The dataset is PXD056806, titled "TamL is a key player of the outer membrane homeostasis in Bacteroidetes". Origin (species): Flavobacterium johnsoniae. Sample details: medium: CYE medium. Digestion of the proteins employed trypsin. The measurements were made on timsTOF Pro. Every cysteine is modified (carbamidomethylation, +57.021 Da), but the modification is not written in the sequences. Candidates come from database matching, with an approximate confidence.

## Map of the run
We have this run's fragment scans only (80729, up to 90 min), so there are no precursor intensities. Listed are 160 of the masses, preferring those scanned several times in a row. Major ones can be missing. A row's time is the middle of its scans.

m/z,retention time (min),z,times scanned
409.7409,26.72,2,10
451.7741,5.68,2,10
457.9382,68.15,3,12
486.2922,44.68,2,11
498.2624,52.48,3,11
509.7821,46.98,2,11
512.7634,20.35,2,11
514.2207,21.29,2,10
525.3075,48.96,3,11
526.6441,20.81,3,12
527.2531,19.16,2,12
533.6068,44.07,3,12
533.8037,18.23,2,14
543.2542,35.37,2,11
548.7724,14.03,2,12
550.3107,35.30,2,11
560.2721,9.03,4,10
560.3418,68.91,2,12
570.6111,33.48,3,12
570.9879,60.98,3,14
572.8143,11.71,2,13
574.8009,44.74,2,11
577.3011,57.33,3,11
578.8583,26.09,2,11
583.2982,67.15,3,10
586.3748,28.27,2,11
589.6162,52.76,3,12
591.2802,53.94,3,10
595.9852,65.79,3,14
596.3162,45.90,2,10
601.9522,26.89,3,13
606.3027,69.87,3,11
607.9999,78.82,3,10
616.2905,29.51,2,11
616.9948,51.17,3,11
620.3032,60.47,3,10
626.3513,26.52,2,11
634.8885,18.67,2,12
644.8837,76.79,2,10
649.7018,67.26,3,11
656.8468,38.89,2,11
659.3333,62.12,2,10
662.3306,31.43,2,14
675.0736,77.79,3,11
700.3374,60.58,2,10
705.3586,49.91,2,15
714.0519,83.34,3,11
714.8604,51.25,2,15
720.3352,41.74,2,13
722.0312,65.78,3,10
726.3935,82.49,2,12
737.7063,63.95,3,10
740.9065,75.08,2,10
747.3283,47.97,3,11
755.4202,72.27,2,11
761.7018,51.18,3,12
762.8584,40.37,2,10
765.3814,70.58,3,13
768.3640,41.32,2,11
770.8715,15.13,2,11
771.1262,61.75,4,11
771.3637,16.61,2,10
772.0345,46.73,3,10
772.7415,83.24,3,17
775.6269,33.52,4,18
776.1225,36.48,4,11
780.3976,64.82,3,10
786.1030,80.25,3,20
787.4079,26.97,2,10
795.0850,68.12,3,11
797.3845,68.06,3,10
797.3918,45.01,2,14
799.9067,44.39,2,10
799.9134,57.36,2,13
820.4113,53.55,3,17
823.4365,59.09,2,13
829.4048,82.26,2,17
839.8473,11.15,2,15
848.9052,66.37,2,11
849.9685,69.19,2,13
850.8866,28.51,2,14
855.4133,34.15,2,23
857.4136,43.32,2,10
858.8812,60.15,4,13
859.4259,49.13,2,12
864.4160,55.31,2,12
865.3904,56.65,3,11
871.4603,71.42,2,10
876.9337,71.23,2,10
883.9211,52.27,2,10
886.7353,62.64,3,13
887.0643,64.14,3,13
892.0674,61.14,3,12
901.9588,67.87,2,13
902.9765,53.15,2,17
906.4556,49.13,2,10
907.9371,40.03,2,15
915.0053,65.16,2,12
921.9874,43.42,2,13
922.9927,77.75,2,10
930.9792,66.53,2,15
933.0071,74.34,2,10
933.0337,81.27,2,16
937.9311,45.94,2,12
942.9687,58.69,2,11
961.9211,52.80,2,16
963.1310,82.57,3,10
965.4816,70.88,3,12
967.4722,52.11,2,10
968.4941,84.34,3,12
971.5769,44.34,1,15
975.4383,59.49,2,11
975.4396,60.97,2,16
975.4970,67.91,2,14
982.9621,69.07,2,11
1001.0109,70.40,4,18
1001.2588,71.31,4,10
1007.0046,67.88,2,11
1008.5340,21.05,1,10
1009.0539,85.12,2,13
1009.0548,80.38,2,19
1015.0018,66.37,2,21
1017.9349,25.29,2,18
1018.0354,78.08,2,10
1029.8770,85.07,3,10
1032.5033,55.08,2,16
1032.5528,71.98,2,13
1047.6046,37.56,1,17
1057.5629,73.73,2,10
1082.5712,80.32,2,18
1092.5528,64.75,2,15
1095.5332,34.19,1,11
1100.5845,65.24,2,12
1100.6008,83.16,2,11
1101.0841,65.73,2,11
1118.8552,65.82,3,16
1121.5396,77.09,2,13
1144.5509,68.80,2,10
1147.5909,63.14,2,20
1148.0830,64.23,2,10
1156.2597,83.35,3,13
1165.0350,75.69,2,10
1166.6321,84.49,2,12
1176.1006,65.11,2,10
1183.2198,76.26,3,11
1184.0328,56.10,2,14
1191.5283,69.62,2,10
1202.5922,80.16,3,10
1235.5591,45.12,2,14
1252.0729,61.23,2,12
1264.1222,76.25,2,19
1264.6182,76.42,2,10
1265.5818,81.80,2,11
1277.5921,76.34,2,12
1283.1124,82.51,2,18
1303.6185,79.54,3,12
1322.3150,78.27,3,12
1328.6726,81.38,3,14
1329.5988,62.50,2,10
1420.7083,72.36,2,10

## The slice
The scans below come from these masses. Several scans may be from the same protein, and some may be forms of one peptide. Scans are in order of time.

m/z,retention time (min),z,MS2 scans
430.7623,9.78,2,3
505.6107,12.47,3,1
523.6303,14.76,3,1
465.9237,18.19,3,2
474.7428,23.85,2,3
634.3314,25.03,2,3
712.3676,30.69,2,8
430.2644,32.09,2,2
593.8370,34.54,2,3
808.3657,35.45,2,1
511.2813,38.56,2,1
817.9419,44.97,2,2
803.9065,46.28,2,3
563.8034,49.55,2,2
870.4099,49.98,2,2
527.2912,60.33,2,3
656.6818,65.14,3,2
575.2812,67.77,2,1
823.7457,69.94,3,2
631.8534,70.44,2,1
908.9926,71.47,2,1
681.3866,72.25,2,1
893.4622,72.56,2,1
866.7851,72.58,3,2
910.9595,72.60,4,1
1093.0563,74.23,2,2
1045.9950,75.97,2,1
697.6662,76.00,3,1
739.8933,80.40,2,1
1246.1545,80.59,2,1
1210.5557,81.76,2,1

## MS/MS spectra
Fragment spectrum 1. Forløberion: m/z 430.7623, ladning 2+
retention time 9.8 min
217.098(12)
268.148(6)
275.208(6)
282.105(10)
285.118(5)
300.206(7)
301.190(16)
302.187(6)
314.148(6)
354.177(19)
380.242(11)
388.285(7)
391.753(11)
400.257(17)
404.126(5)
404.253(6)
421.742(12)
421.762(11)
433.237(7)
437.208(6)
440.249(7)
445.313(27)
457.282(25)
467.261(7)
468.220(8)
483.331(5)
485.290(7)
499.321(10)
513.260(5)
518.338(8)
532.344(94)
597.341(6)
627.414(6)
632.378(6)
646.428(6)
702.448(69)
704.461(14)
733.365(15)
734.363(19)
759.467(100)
Top candidate: TGGLSGIKK
Posterior probability: 99%
Fragment ions: [(275.21, "y2"), (388.29, "y3"), (445.31, "y4"), (532.34, "y5"), (702.45, "y7"), (759.47, "y8"), (380.24, "y8^2"), (627.41, "y6-18"), (421.76, "p-18^2")]

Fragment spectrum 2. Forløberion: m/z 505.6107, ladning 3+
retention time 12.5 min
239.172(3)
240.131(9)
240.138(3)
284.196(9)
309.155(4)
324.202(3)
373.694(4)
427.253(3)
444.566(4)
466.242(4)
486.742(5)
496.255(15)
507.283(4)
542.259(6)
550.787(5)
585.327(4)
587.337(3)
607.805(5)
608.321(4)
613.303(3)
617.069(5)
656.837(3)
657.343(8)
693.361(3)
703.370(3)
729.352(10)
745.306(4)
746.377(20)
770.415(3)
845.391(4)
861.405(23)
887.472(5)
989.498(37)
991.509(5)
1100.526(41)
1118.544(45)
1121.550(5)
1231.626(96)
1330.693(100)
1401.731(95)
Top candidate: IAVIEKDNEEAKR
Posterior probability: 99%
Fragment ions: [(746.38, "y6"), (373.69, "y6^2"), (861.41, "y7"), (989.50, "y8"), (1118.54, "y9"), (1231.63, "y10"), (1330.69, "y11"), (1401.73, "y12"), (284.20, "b3"), (729.35, "y6-17"), (486.74, "y8-17^2"), (1100.53, "y9-18"), (607.81, "y10-17^2"), (657.34, "y11-17^2")]

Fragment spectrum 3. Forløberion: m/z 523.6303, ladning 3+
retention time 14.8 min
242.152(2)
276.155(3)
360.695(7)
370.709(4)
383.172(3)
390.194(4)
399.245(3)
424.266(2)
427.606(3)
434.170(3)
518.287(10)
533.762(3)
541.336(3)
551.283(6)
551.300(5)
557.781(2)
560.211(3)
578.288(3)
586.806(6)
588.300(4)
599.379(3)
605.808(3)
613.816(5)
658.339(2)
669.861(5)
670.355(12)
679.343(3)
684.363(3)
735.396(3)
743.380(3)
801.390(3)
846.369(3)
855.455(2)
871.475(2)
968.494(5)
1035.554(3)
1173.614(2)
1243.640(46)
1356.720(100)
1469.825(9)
Top candidate: VLLAAGARPSDKNEK
Posterior probability: 99%
Fragment ions: [(276.16, "y2"), (390.19, "y3"), (518.29, "y4"), (551.28, "y10^2"), (586.81, "y11^2"), (1243.64, "y12"), (1356.72, "y13"), (1469.83, "y14"), (735.40, "y14^2"), (578.29, "y11-17^2"), (613.82, "y12-17^2"), (669.86, "y13-18^2"), (670.36, "y13-17^2")]

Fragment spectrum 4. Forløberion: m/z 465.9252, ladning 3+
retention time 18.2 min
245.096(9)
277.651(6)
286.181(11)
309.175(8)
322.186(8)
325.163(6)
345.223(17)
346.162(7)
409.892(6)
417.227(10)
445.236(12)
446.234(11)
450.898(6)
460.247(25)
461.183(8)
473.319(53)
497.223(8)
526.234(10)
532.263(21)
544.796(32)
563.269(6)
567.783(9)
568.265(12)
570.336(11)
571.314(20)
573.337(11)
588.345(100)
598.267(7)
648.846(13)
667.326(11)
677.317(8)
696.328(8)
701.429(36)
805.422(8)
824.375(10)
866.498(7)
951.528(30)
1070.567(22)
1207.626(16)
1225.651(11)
Top candidate: VAHHSYLDGLRK
Posterior probability: 90%
Fragment ions: [(473.32, "y4"), (588.35, "y5"), (701.43, "y6"), (951.53, "y8"), (544.80, "y9^2"), (1225.65, "y10"), (648.85, "y11^2"), (445.24, "b4"), (532.26, "b5"), (570.34, "y5-18"), (571.31, "y5-17"), (1070.57, "y9-18"), (1207.63, "y10-18"), (677.32, "b6-18"), (460.25, "p-17^3"), (346.16, "AHH internal")]

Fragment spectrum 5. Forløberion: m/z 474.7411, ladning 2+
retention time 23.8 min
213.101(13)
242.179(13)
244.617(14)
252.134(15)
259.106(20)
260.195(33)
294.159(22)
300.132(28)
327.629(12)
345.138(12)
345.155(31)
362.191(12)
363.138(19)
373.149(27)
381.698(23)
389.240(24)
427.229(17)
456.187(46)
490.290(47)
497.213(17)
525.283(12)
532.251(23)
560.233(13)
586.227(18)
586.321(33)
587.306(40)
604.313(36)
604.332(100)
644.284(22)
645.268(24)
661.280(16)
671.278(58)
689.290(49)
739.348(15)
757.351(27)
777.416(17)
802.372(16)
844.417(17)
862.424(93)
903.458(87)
Top candidate: NT[-18.0106]FNTEIK
Posterior probability: 85%
Next best: another sequence or form, 15%
Fragment ions: [(260.20, "y2"), (389.24, "y3"), (490.29, "y4"), (604.33, "y5"), (345.16, "b3"), (689.29, "b6"), (802.37, "b7"), (586.32, "y5-18"), (587.31, "y5-17"), (294.16, "y5-17^2"), (671.28, "b6-18"), (345.14, "NTE internal")]

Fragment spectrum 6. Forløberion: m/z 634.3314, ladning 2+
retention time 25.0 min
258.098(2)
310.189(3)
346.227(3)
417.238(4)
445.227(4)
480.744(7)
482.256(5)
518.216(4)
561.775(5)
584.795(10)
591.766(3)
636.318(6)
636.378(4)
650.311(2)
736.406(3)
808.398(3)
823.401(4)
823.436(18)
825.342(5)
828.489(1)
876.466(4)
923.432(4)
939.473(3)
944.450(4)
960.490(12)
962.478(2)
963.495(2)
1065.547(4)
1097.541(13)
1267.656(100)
Against scan 4, the neutral mass is about 128.11 Da lighter. The peaks in common include scan 4's b4. Shifted by that mass, divided by the ion's charge: scan 4's y8 to 823.44 (y7 here), y9^2 to 480.74 (y8^2 here), y10 to 1097.54 (y9 here), y11^2 to 584.80 (y10^2 here).
Top candidate: VAHHSYLDGLR
Posterior probability: 99%
Fragment ions: [(736.41, "y6"), (823.44, "y7"), (960.49, "y8"), (480.74, "y8^2"), (1097.54, "y9"), (584.80, "y10^2"), (445.23, "b4"), (808.40, "b7"), (923.43, "b8")]

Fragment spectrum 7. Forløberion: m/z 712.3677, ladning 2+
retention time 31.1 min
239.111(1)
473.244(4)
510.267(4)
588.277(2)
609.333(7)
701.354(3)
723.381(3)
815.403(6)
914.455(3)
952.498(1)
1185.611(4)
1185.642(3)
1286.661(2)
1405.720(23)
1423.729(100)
Top candidate: unidentified

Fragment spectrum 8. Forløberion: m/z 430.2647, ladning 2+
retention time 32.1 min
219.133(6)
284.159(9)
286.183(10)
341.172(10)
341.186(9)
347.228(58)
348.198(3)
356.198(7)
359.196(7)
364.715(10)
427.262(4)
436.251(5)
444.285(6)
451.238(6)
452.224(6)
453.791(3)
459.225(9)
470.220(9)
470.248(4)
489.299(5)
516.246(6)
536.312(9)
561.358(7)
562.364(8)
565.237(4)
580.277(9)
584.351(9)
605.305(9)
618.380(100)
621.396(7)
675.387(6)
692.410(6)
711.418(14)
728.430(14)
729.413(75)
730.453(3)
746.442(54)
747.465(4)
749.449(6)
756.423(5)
Top candidate: IQGTLSLK
Posterior probability: 95%
Fragment ions: [(347.23, "y3"), (561.36, "y5"), (618.38, "y6"), (746.44, "y7"), (728.43, "y7-18"), (729.41, "y7-17"), (364.72, "y7-18^2")]

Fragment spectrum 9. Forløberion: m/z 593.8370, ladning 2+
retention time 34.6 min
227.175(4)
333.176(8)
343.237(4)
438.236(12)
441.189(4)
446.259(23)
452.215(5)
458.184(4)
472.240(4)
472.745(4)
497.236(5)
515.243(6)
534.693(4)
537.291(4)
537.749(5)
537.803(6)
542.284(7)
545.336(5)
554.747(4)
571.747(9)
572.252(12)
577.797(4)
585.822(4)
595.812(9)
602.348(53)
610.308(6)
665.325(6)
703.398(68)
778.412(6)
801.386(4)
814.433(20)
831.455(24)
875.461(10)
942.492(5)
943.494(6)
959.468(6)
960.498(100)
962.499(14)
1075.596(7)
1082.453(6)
Top candidate: LIEQTGVIGEK
Posterior probability: 99%
Fragment ions: [(333.18, "y3"), (446.26, "y4"), (602.35, "y6"), (703.40, "y7"), (831.46, "y8"), (960.50, "y9"), (537.29, "y10^2"), (227.18, "b2"), (814.43, "y8-17"), (942.49, "y9-18"), (472.24, "y9-17^2"), (472.75, "y9-17^2 iso1")]

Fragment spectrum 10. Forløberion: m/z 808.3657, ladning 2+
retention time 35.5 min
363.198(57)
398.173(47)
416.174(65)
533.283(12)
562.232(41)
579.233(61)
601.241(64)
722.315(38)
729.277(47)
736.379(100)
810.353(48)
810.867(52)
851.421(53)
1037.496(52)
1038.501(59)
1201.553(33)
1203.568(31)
Top candidate: GQETYGEDPYLTSR
Posterior probability: 90%
Fragment ions: [(363.20, "y3"), (851.42, "y7"), (1037.50, "y9"), (416.17, "b4"), (579.23, "b5"), (398.17, "b4-18"), (1038.50, "y9 iso1")]

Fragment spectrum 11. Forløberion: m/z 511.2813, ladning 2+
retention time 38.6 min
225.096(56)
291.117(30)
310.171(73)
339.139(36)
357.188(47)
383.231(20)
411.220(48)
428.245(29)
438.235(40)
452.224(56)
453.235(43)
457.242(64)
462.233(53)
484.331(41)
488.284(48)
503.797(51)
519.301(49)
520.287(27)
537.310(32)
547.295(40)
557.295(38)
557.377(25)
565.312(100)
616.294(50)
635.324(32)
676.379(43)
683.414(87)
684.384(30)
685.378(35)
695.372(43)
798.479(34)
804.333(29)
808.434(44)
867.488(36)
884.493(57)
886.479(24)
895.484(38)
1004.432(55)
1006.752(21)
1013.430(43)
Top candidate: HSNLLFYK
Posterior probability: 90%
Fragment ions: [(310.17, "y2"), (457.24, "y3"), (683.41, "y5"), (884.49, "y7"), (225.10, "b2"), (339.14, "b3"), (452.22, "b4"), (565.31, "b5"), (547.30, "b5-18"), (537.31, "a5"), (488.28, "NLLF internal")]

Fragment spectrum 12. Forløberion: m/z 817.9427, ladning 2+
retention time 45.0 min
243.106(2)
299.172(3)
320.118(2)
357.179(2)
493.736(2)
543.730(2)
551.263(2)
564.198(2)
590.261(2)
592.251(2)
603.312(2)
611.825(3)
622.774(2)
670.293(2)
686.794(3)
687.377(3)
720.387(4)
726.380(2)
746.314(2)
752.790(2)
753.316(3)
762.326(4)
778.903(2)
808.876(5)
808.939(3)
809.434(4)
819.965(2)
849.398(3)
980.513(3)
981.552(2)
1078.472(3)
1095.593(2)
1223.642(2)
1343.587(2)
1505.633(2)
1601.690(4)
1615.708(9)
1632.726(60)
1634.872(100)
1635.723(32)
Top candidate: ALLDQNFIKDDSKK
Posterior probability: 60%
Next best: another sequence or form, 40%
Fragment ions: [(720.39, "y6"), (611.83, "y10^2"), (603.31, "y10-17^2"), (808.94, "p-18^2"), (809.43, "p-17^2"), (1634.87, "p")]

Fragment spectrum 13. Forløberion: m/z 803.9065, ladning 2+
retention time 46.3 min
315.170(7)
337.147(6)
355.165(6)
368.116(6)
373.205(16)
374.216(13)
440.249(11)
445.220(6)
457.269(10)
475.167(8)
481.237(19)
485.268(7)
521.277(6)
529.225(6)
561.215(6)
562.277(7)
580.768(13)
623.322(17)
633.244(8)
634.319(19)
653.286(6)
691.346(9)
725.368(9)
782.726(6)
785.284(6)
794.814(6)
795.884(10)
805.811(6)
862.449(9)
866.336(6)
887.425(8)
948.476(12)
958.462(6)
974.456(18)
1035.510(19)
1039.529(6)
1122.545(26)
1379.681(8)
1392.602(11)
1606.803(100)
Top candidate: LNSGISSSQVNFPEK
Posterior probability: 99%
Fragment ions: [(373.21, "y3"), (634.32, "y5"), (948.48, "y8"), (1035.51, "y9"), (1122.55, "y10"), (1379.68, "y13"), (315.17, "b3"), (485.27, "b5"), (355.17, "b4-17"), (1606.80, "p")]

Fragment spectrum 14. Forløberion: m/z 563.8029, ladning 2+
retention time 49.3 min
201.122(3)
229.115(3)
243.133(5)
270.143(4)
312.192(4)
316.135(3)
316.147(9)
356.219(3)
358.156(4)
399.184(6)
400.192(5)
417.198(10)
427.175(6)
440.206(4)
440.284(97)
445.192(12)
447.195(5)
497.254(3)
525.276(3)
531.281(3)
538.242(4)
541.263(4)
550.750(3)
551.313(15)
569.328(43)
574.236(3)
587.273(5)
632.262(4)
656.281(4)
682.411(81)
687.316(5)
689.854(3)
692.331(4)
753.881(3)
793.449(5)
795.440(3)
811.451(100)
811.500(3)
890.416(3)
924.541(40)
Top candidate: SDIELEPPVK
Posterior probability: 99%
Fragment ions: [(440.28, "y4"), (569.33, "y5"), (682.41, "y6"), (811.45, "y7"), (924.54, "y8"), (316.15, "b3"), (445.19, "b4"), (687.32, "b6"), (551.31, "y5-18"), (793.45, "y7-18"), (427.18, "b4-18"), (417.20, "a4"), (243.13, "IE internal"), (356.22, "IEL internal")]

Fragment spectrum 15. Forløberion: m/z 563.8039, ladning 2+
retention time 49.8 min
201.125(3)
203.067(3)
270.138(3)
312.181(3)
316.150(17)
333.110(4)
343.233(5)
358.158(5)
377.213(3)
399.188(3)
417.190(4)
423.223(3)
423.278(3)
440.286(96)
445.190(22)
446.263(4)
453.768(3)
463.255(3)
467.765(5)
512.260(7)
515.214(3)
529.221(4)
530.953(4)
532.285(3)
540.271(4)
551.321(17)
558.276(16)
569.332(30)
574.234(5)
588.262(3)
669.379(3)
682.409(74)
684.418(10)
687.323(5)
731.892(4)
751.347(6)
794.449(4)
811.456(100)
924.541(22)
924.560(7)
The same precursor as scan 14 and at about the same time. The peaks in common include scan 14's b3, b4, b6, y4, y5, y6, y7 and y8.
Top candidate: SDIELEPPVK
Posterior probability: 99%
Fragment ions: [(343.23, "y3"), (440.29, "y4"), (569.33, "y5"), (682.41, "y6"), (811.46, "y7"), (924.54, "y8"), (203.07, "b2"), (316.15, "b3"), (445.19, "b4"), (558.28, "b5"), (687.32, "b6"), (551.32, "y5-18"), (453.77, "y8-18^2"), (540.27, "b5-18"), (358.16, "DIE internal"), (423.22, "EPPV internal")]

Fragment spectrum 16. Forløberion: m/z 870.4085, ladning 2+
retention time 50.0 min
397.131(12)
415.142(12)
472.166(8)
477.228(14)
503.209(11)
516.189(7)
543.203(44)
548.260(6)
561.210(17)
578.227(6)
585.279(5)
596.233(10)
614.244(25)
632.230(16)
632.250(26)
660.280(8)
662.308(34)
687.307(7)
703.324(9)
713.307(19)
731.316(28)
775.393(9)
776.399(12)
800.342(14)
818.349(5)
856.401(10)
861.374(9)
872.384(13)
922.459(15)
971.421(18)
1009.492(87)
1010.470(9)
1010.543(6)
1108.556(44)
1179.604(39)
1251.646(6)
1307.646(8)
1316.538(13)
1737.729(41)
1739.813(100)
Top candidate: ESSEGAAVSFINADNTK
Posterior probability: 99%
Fragment ions: [(477.23, "y4"), (548.26, "y5"), (662.31, "y6"), (775.39, "y7"), (922.46, "y8"), (1009.49, "y9"), (1108.56, "y10"), (1179.60, "y11"), (1307.65, "y13"), (561.21, "b6"), (632.25, "b7"), (731.32, "b8"), (818.35, "b9"), (415.14, "b4-18"), (472.17, "b5-18"), (543.20, "b6-18"), (614.24, "b7-18"), (713.31, "b8-18"), (800.34, "b9-18"), (703.32, "a8")]

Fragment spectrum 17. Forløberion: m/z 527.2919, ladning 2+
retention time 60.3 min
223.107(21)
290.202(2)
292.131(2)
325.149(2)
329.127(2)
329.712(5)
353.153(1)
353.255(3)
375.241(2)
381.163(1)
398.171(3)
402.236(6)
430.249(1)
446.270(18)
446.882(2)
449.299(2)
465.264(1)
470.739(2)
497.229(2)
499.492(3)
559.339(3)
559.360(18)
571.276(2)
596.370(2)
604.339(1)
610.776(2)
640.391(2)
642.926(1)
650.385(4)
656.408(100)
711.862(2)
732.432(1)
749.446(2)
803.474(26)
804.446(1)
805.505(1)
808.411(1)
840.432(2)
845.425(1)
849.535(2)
Top candidate: SYFPIAVTR
Posterior probability: 99%
Fragment ions: [(375.24, "y3"), (446.27, "y4"), (559.36, "y5"), (656.41, "y6"), (803.47, "y7"), (402.24, "y7^2"), (398.17, "b3"), (223.11, "a2")]

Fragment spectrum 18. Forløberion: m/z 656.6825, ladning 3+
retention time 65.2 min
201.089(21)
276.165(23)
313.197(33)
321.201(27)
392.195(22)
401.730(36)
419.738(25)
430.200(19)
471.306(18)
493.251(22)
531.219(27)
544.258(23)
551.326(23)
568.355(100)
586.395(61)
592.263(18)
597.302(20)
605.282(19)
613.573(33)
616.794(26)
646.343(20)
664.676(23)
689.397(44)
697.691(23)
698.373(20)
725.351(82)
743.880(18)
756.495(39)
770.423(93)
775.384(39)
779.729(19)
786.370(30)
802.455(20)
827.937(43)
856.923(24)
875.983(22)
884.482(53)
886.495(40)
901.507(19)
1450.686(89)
Top candidate: AEIDYSFVTGEAVPITKK
Posterior probability: 90%
Fragment ions: [(586.40, "y5"), (756.50, "y7"), (770.42, "y14^2"), (827.94, "y15^2"), (884.48, "y16^2"), (201.09, "b2"), (592.26, "b5"), (875.98, "y16-17^2")]

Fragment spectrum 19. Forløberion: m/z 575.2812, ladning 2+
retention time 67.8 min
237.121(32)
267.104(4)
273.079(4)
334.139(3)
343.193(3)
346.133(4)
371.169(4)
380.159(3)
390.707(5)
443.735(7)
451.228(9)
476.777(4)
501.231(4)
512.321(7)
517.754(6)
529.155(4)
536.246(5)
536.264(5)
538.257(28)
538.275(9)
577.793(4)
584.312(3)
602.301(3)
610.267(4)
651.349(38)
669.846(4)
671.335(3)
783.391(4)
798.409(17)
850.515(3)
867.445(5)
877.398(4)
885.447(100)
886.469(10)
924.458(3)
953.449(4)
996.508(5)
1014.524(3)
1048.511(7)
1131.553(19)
Top candidate: TYSFLSFER
Posterior probability: 99%
Fragment ions: [(451.23, "y3"), (538.26, "y4"), (651.35, "y5"), (798.41, "y6"), (885.45, "y7"), (1048.51, "y8"), (390.71, "y6-18^2"), (867.45, "y7-18"), (334.14, "b3-18"), (237.12, "a2")]

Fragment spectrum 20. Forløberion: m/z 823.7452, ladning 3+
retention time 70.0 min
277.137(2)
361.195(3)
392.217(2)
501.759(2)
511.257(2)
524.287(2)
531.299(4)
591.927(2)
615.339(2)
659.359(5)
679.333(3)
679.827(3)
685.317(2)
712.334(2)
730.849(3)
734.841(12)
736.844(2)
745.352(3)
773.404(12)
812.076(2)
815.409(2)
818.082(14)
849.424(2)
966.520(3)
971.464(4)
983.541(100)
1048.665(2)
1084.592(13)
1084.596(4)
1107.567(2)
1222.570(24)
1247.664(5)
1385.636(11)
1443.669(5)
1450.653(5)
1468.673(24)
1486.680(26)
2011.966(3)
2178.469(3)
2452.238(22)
Top candidate: QFIKPQDYSDYTPINQAVWR
Posterior probability: 90%
Fragment ions: [(361.20, "y2"), (531.30, "y4"), (659.36, "y5"), (773.40, "y6"), (983.54, "y8"), (1084.59, "y9"), (1247.66, "y10"), (1222.57, "b10"), (1385.64, "b11"), (1486.68, "b12"), (966.52, "y8-17"), (501.76, "b8-18^2"), (1468.67, "b12-18"), (734.84, "b12-18^2"), (818.08, "p-17^3")]

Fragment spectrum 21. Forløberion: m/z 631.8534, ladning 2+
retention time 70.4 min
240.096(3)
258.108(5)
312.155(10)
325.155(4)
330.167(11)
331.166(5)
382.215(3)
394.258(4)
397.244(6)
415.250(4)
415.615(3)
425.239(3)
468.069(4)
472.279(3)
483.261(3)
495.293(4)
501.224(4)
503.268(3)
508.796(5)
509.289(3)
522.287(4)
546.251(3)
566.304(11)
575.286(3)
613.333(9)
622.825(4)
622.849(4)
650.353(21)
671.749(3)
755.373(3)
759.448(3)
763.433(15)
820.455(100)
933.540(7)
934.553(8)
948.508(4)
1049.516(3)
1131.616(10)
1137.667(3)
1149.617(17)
Top candidate: IDTIGIQEFVK
Posterior probability: 99%
Fragment ions: [(522.29, "y4"), (650.35, "y5"), (763.43, "y6"), (382.22, "y6^2"), (820.46, "y7"), (933.54, "y8"), (1149.62, "y10"), (330.17, "b3"), (508.80, "y9-18^2"), (509.29, "y9-17^2"), (1131.62, "y10-18"), (566.30, "y10-18^2"), (312.16, "b3-18"), (425.24, "b4-18"), (622.85, "p-18^2"), (240.10, "QE-18 internal"), (258.11, "QE internal")]

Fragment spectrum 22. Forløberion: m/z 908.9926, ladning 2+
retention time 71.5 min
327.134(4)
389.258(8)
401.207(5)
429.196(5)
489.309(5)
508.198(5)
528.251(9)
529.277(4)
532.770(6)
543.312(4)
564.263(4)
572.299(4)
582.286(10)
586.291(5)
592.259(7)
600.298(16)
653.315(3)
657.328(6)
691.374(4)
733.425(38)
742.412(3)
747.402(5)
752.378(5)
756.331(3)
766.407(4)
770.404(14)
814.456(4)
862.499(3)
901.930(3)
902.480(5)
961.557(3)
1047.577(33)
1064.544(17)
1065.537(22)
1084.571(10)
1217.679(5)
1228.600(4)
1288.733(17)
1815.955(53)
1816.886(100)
Top candidate: TALDQAGISVQPFTLQK
Posterior probability: 99%
Fragment ions: [(489.31, "y4"), (733.43, "y6"), (1047.58, "y9"), (1217.68, "y11"), (1288.73, "y12"), (766.41, "y14^2"), (401.21, "b4"), (600.30, "b6"), (657.33, "b7"), (770.40, "b8"), (1084.57, "b11"), (582.29, "b6-18"), (742.41, "a8")]

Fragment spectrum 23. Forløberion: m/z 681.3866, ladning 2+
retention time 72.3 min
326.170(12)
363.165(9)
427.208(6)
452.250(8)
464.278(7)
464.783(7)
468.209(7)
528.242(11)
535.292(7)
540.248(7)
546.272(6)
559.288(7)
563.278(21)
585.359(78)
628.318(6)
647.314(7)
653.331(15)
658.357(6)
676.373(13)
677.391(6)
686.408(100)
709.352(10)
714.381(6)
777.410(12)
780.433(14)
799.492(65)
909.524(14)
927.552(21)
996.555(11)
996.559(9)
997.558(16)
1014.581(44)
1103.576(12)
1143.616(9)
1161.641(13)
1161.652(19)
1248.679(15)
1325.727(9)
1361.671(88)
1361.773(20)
Top candidate: ISFSQLTPEVIK
Posterior probability: 99%
Fragment ions: [(585.36, "y5"), (686.41, "y6"), (799.49, "y7"), (927.55, "y8"), (464.28, "y8^2"), (1014.58, "y9"), (1161.65, "y10"), (1248.68, "y11"), (563.28, "b5"), (676.37, "b6"), (777.41, "b7"), (996.56, "y9-18"), (997.56, "y9-17"), (658.36, "b6-18"), (1361.77, "p"), (326.17, "PEV internal"), (363.17, "FSQ internal"), (464.78, "y8^2 iso1")]

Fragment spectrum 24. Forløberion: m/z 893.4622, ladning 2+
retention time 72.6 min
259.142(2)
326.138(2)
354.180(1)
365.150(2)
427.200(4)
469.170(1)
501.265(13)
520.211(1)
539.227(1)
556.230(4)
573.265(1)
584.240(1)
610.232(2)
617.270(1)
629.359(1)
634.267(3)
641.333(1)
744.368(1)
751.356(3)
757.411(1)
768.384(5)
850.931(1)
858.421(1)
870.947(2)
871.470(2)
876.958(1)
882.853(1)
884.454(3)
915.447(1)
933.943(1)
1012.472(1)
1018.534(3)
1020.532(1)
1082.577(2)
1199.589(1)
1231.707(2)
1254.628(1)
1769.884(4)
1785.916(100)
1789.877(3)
Top candidate: PNNTELVFNQKPEQK
Posterior probability: 99%
Fragment ions: [(501.27, "y4"), (629.36, "y5"), (757.41, "y6"), (871.47, "y7"), (1018.53, "y8"), (427.20, "b4"), (556.23, "b5"), (768.38, "b7"), (915.45, "b8"), (751.36, "b7-17"), (1012.47, "b9-17"), (884.45, "p-18^2"), (1785.92, "p")]

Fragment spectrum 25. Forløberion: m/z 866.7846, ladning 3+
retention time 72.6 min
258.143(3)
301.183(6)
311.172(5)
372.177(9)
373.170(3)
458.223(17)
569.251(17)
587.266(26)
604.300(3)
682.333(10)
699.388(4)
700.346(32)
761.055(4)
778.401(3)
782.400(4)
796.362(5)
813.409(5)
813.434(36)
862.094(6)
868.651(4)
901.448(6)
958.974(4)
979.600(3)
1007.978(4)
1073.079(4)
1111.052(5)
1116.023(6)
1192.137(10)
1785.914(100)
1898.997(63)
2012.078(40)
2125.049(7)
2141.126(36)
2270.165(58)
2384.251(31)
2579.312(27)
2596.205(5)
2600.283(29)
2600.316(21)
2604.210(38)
Top candidate: NTLEEILPNNTELVFNQKPEQK
Posterior probability: 90%
Fragment ions: [(1785.91, "y15"), (1899.00, "y16"), (2012.08, "y17"), (2141.13, "y18"), (2270.17, "y19"), (1192.14, "y20^2"), (458.22, "b4"), (587.27, "b5"), (700.35, "b6"), (813.43, "b7"), (258.14, "y2-17"), (311.17, "b3-18"), (569.25, "b5-18"), (682.33, "b6-18"), (301.18, "a3"), (372.18, "LEE internal")]

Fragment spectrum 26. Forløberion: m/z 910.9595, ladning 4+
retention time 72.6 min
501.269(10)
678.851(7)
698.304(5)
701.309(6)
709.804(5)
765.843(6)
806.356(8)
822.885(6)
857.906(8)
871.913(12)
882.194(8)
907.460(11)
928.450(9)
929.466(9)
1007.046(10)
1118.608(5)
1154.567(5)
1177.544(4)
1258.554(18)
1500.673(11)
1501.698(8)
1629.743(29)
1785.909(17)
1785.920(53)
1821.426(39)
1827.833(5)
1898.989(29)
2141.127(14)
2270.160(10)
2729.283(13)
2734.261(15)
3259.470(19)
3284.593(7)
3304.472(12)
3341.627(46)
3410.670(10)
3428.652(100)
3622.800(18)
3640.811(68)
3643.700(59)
Relative to scan 25, this peptide measures about 1042.48 Da heavier. Recurring here: that scan's y15, y16, y18 and y19. Shifted by that mass: that scan's b4 to 1500.67 (b14 here), b5 to 1629.74 (b15 here).
Top candidate: VLSGDNDGERNTLEEILPNNTELVFNQKPEQK
Posterior probability: 90%
Fragment ions: [(501.27, "y4"), (1785.91, "y15"), (1898.99, "y16"), (2141.13, "y18"), (2270.16, "y19"), (3284.59, "y28"), (3341.63, "y29"), (3428.65, "y30"), (701.31, "b7"), (1258.55, "b12"), (1500.67, "b14"), (1629.74, "b15"), (871.91, "b16^2"), (928.45, "b17^2"), (3410.67, "y30-18"), (806.36, "b15-18^2"), (3640.81, "p")]

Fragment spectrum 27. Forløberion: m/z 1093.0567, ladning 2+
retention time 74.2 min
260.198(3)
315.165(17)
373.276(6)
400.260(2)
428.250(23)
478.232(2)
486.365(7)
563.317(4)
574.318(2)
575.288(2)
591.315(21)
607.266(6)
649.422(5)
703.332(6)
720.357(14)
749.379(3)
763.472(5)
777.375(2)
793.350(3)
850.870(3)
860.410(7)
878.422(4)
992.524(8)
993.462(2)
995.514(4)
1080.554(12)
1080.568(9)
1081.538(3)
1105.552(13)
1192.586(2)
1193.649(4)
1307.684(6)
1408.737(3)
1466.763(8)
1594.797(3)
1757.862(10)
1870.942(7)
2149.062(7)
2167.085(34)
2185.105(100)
Top candidate: SNIIYEGTNISDDNYLLIK
Posterior probability: 99%
Fragment ions: [(260.20, "y2"), (373.28, "y3"), (486.37, "y4"), (649.42, "y5"), (763.47, "y6"), (1080.55, "y9"), (1193.65, "y10"), (1307.68, "y11"), (1408.74, "y12"), (1594.80, "y14"), (1757.86, "y15"), (1870.94, "y16"), (992.52, "y17^2"), (315.17, "b3"), (428.25, "b4"), (591.32, "b5"), (720.36, "b6"), (777.38, "b7"), (878.42, "b8"), (1105.55, "b10"), (1192.59, "b11"), (703.33, "b6-17"), (860.41, "b8-18"), (563.32, "a5"), (749.38, "a7"), (2185.11, "p")]

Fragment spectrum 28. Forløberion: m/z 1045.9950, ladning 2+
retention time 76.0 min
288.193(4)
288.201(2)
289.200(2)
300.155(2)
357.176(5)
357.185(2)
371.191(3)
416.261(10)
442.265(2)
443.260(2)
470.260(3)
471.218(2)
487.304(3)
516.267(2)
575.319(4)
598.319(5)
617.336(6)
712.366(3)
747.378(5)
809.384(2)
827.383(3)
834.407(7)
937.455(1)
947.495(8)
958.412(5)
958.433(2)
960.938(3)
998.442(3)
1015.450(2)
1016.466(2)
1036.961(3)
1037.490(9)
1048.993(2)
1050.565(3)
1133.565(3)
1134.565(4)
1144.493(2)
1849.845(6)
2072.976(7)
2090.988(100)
Top candidate: AVADLQNDMGELSEMAQIR
Posterior probability: 99%
Fragment ions: [(288.20, "y2"), (416.26, "y3"), (487.30, "y4"), (747.38, "y6"), (834.41, "y7"), (947.50, "y8"), (1133.57, "y10"), (1849.85, "y16"), (960.94, "y17^2"), (357.18, "b4"), (470.26, "b5"), (598.32, "b6"), (712.37, "b7"), (827.38, "b8"), (958.43, "b9"), (1015.45, "b10"), (1144.49, "b11"), (809.38, "b8-18"), (998.44, "b10-17"), (442.27, "a5"), (1037.49, "p-17^2"), (2090.99, "p"), (300.16, "ADL internal"), (471.22, "DLQN internal"), (1134.57, "y10 iso1")]

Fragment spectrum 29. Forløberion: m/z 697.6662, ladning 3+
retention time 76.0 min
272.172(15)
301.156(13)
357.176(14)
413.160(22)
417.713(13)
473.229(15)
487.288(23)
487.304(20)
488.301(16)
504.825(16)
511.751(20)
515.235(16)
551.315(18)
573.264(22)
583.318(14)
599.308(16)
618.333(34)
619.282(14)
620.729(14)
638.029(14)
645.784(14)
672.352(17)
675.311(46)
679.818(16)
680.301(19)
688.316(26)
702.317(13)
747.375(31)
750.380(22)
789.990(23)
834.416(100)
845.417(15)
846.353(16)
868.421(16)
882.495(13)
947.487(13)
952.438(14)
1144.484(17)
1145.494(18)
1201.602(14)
Same neutral mass as scan 28, in a different charge state and at about the same time. Recurring here: that scan's b4, b11, y4, y6, y7 and y8.
Top candidate: AVADLQNDMGELSEMAQIR
Posterior probability: 90%
Fragment ions: [(487.30, "y4"), (618.33, "y5"), (747.38, "y6"), (834.42, "y7"), (417.71, "y7^2"), (947.49, "y8"), (357.18, "b4"), (1144.48, "b11"), (301.16, "y5-17^2"), (952.44, "y17-17^2"), (1145.49, "b11 iso1")]

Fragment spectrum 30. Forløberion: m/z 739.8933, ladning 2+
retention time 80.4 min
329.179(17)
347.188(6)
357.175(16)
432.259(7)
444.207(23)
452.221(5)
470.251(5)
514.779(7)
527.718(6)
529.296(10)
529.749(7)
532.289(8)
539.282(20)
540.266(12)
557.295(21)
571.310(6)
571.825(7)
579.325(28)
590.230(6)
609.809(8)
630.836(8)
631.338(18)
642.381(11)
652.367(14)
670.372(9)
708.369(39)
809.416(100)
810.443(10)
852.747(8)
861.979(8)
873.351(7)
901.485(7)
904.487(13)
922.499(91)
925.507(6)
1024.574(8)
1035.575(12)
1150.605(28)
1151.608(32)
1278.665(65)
Top candidate: SIQDLLTEFSAVR
Posterior probability: 99%
Fragment ions: [(432.26, "y4"), (579.33, "y5"), (708.37, "y6"), (809.42, "y7"), (922.50, "y8"), (1035.58, "y9"), (1150.61, "y10"), (1278.67, "y11"), (329.18, "b3"), (444.21, "b4"), (557.30, "b5"), (670.37, "b6"), (904.49, "y8-18"), (630.84, "y11-18^2"), (539.28, "b5-18"), (540.27, "b5-17"), (652.37, "b6-18"), (529.30, "a5"), (642.38, "a6"), (357.18, "IQD internal"), (1151.61, "y10 iso1")]

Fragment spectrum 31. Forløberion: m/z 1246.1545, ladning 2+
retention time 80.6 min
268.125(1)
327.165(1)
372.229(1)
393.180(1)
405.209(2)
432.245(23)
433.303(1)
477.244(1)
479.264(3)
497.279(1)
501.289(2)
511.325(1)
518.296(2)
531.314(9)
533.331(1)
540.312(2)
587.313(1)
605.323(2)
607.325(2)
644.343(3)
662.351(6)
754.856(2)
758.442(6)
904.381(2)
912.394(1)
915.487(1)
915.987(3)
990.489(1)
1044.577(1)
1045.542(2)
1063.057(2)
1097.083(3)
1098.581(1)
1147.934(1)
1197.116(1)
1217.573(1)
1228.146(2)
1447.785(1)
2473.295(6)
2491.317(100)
Top candidate: VISAFSGPADVNSFDLINIVPSTK
Posterior probability: 90%
Fragment ions: [(432.25, "y4"), (531.31, "y5"), (758.44, "y7"), (1447.79, "y13"), (915.49, "y17^2"), (518.30, "b5"), (662.35, "b7"), (587.31, "b6-18"), (644.34, "b7-18"), (2491.32, "p"), (393.18, "SAFS internal"), (915.99, "y17^2 iso1")]

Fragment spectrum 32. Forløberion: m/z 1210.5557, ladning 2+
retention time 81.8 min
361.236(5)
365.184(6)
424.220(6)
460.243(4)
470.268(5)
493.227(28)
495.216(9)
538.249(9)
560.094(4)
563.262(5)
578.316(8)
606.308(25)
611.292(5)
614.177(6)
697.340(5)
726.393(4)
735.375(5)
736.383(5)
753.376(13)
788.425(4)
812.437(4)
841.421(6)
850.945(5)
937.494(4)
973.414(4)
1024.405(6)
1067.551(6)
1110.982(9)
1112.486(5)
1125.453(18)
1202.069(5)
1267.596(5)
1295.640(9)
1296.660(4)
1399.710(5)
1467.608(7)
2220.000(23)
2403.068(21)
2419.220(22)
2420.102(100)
Top candidate: TVYEIFSLNDLTCYYDFEK
Posterior probability: 99%
Fragment ions: [(538.25, "y4"), (1024.41, "y7"), (1125.45, "y8"), (1467.61, "y11"), (2220.00, "y17"), (493.23, "b4"), (606.31, "b5"), (753.38, "b6"), (1067.55, "b9"), (1295.64, "b11"), (735.38, "b6-18"), (578.32, "a5"), (2420.10, "p")]

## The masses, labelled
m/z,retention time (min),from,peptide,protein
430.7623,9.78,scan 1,TGGLSGIKK,Aromatic amino acid hydroxylase (A5FIM7)
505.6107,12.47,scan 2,IAVIEKDNEEAKR,tsf
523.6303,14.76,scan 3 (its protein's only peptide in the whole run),VLLAAGARPSDKNEK,Ankyrin repeat-containing protein (A0A1M5VYJ7) (rests on one peptide)
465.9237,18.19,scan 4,VAHHSYLDGLRK,Aromatic amino acid hydroxylase (A5FIM7)
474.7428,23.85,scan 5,NT[-18.0106]FNTEIK,Lipid/polyisoprenoid-binding YceI-like domain-containing protein (A0A1M5FVG6)
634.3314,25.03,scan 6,VAHHSYLDGLR,Aromatic amino acid hydroxylase (A5FIM7)
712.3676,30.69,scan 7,unknown,-
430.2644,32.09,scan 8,IQGTLSLK,Lipid/polyisoprenoid-binding YceI-like domain-containing protein (A0A1M5FVG6)
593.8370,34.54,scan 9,LIEQTGVIGEK,tsf
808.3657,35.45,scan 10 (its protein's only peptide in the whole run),GQETYGEDPYLTSR,Glycosyl hydrolase (A0A1J7CER8) (rests on one peptide)
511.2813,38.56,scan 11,HSNLLFYK,DinB superfamily protein (A0A1M5UYQ5)
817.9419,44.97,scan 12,ALLDQNFIKDDSKK (uncertain),"tsf, if the peptide is right"
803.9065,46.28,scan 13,LNSGISSSQVNFPEK,Copper-exporting ATPase (A5FGV9)
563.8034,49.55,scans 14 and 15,SDIELEPPVK,Lipid/polyisoprenoid-binding YceI-like domain-containing protein (A0A1M5FVG6)
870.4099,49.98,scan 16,ESSEGAAVSFINADNTK,tsf
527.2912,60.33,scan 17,SYFPIAVTR,Copper-exporting ATPase (A5FGV9)
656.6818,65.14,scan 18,AEIDYSFVTGEAVPITKK,Copper-exporting ATPase (A5FGV9)
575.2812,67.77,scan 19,TYSFLSFER,Copper-exporting ATPase (A5FGV9)
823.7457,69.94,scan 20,QFIKPQDYSDYTPINQAVWR,Aromatic amino acid hydroxylase (A5FIM7)
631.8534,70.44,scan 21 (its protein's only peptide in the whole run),IDTIGIQEFVK,RNA polymerase sigma factor (A0A1J7CMF9) (rests on one peptide)
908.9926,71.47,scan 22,TALDQAGISVQPFTLQK,Small conductance mechanosensitive channel (A0A1M5G3S5)
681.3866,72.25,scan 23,ISFSQLTPEVIK,tsf
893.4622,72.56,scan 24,PNNTELVFNQKPEQK,Copper-exporting ATPase (A5FGV9)
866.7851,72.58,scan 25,NTLEEILPNNTELVFNQKPEQK,Copper-exporting ATPase (A5FGV9)
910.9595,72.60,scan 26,VLSGDNDGERNTLEEILPNNTELVFNQKPEQK,Copper-exporting ATPase (A5FGV9)
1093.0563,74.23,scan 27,SNIIYEGTNISDDNYLLIK,Copper-exporting ATPase (A5FGV9)
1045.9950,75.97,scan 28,AVADLQNDMGELSEMAQIR,Aromatic amino acid hydroxylase (A5FIM7)
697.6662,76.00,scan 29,AVADLQNDMGELSEMAQIR,Aromatic amino acid hydroxylase (A5FIM7)
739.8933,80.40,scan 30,SIQDLLTEFSAVR,DinB superfamily protein (A0A1M5UYQ5)
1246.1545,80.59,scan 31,VISAFSGPADVNSFDLINIVPSTK,Aromatic amino acid hydroxylase (A5FIM7)
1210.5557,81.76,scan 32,TVYEIFSLNDLTCYYDFEK,Copper-exporting ATPase (A5FGV9)

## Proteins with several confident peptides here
- Scans 1, 4, 6, 20, 28, 29 and 31: 6 peptides of Aromatic amino acid hydroxylase (Fjoh_1902, A5FIM7). These scans cover residues 20-39, 52-63, 195-213, 300-308 and 461-484 of its 585 residues.
- Scans 2, 9, 16 and 23: 4 peptides of Elongation factor Ts (tsf, A5FJI4). These scans cover residues 56-72, 125-135, 208-220 and 232-243 of its 320 residues. Scan 12 may belong here too.
- Scans 5, 8, 14 and 15: 3 peptides of Lipid/polyisoprenoid-binding YceI-like domain-containing protein (SAMN05444388_101125, A0A1M5FVG6). These scans cover residues 70-77, 145-152 and 154-163 of its 183 residues.
- Scans 11 and 30: 2 peptides of DinB superfamily protein (SAMN05444388_11546, A0A1M5UYQ5). These scans cover residues 108-128 of its 171 residues.
- Scans 13, 17, 18, 19, 24, 25, 26, 27 and 32: 9 peptides of Copper-exporting ATPase (Fjoh_2536, A5FGV9). These scans cover residues 33-51, 109-123, 287-295, 299-307, 347-364, 511-529 and 635-666 of its 795 residues.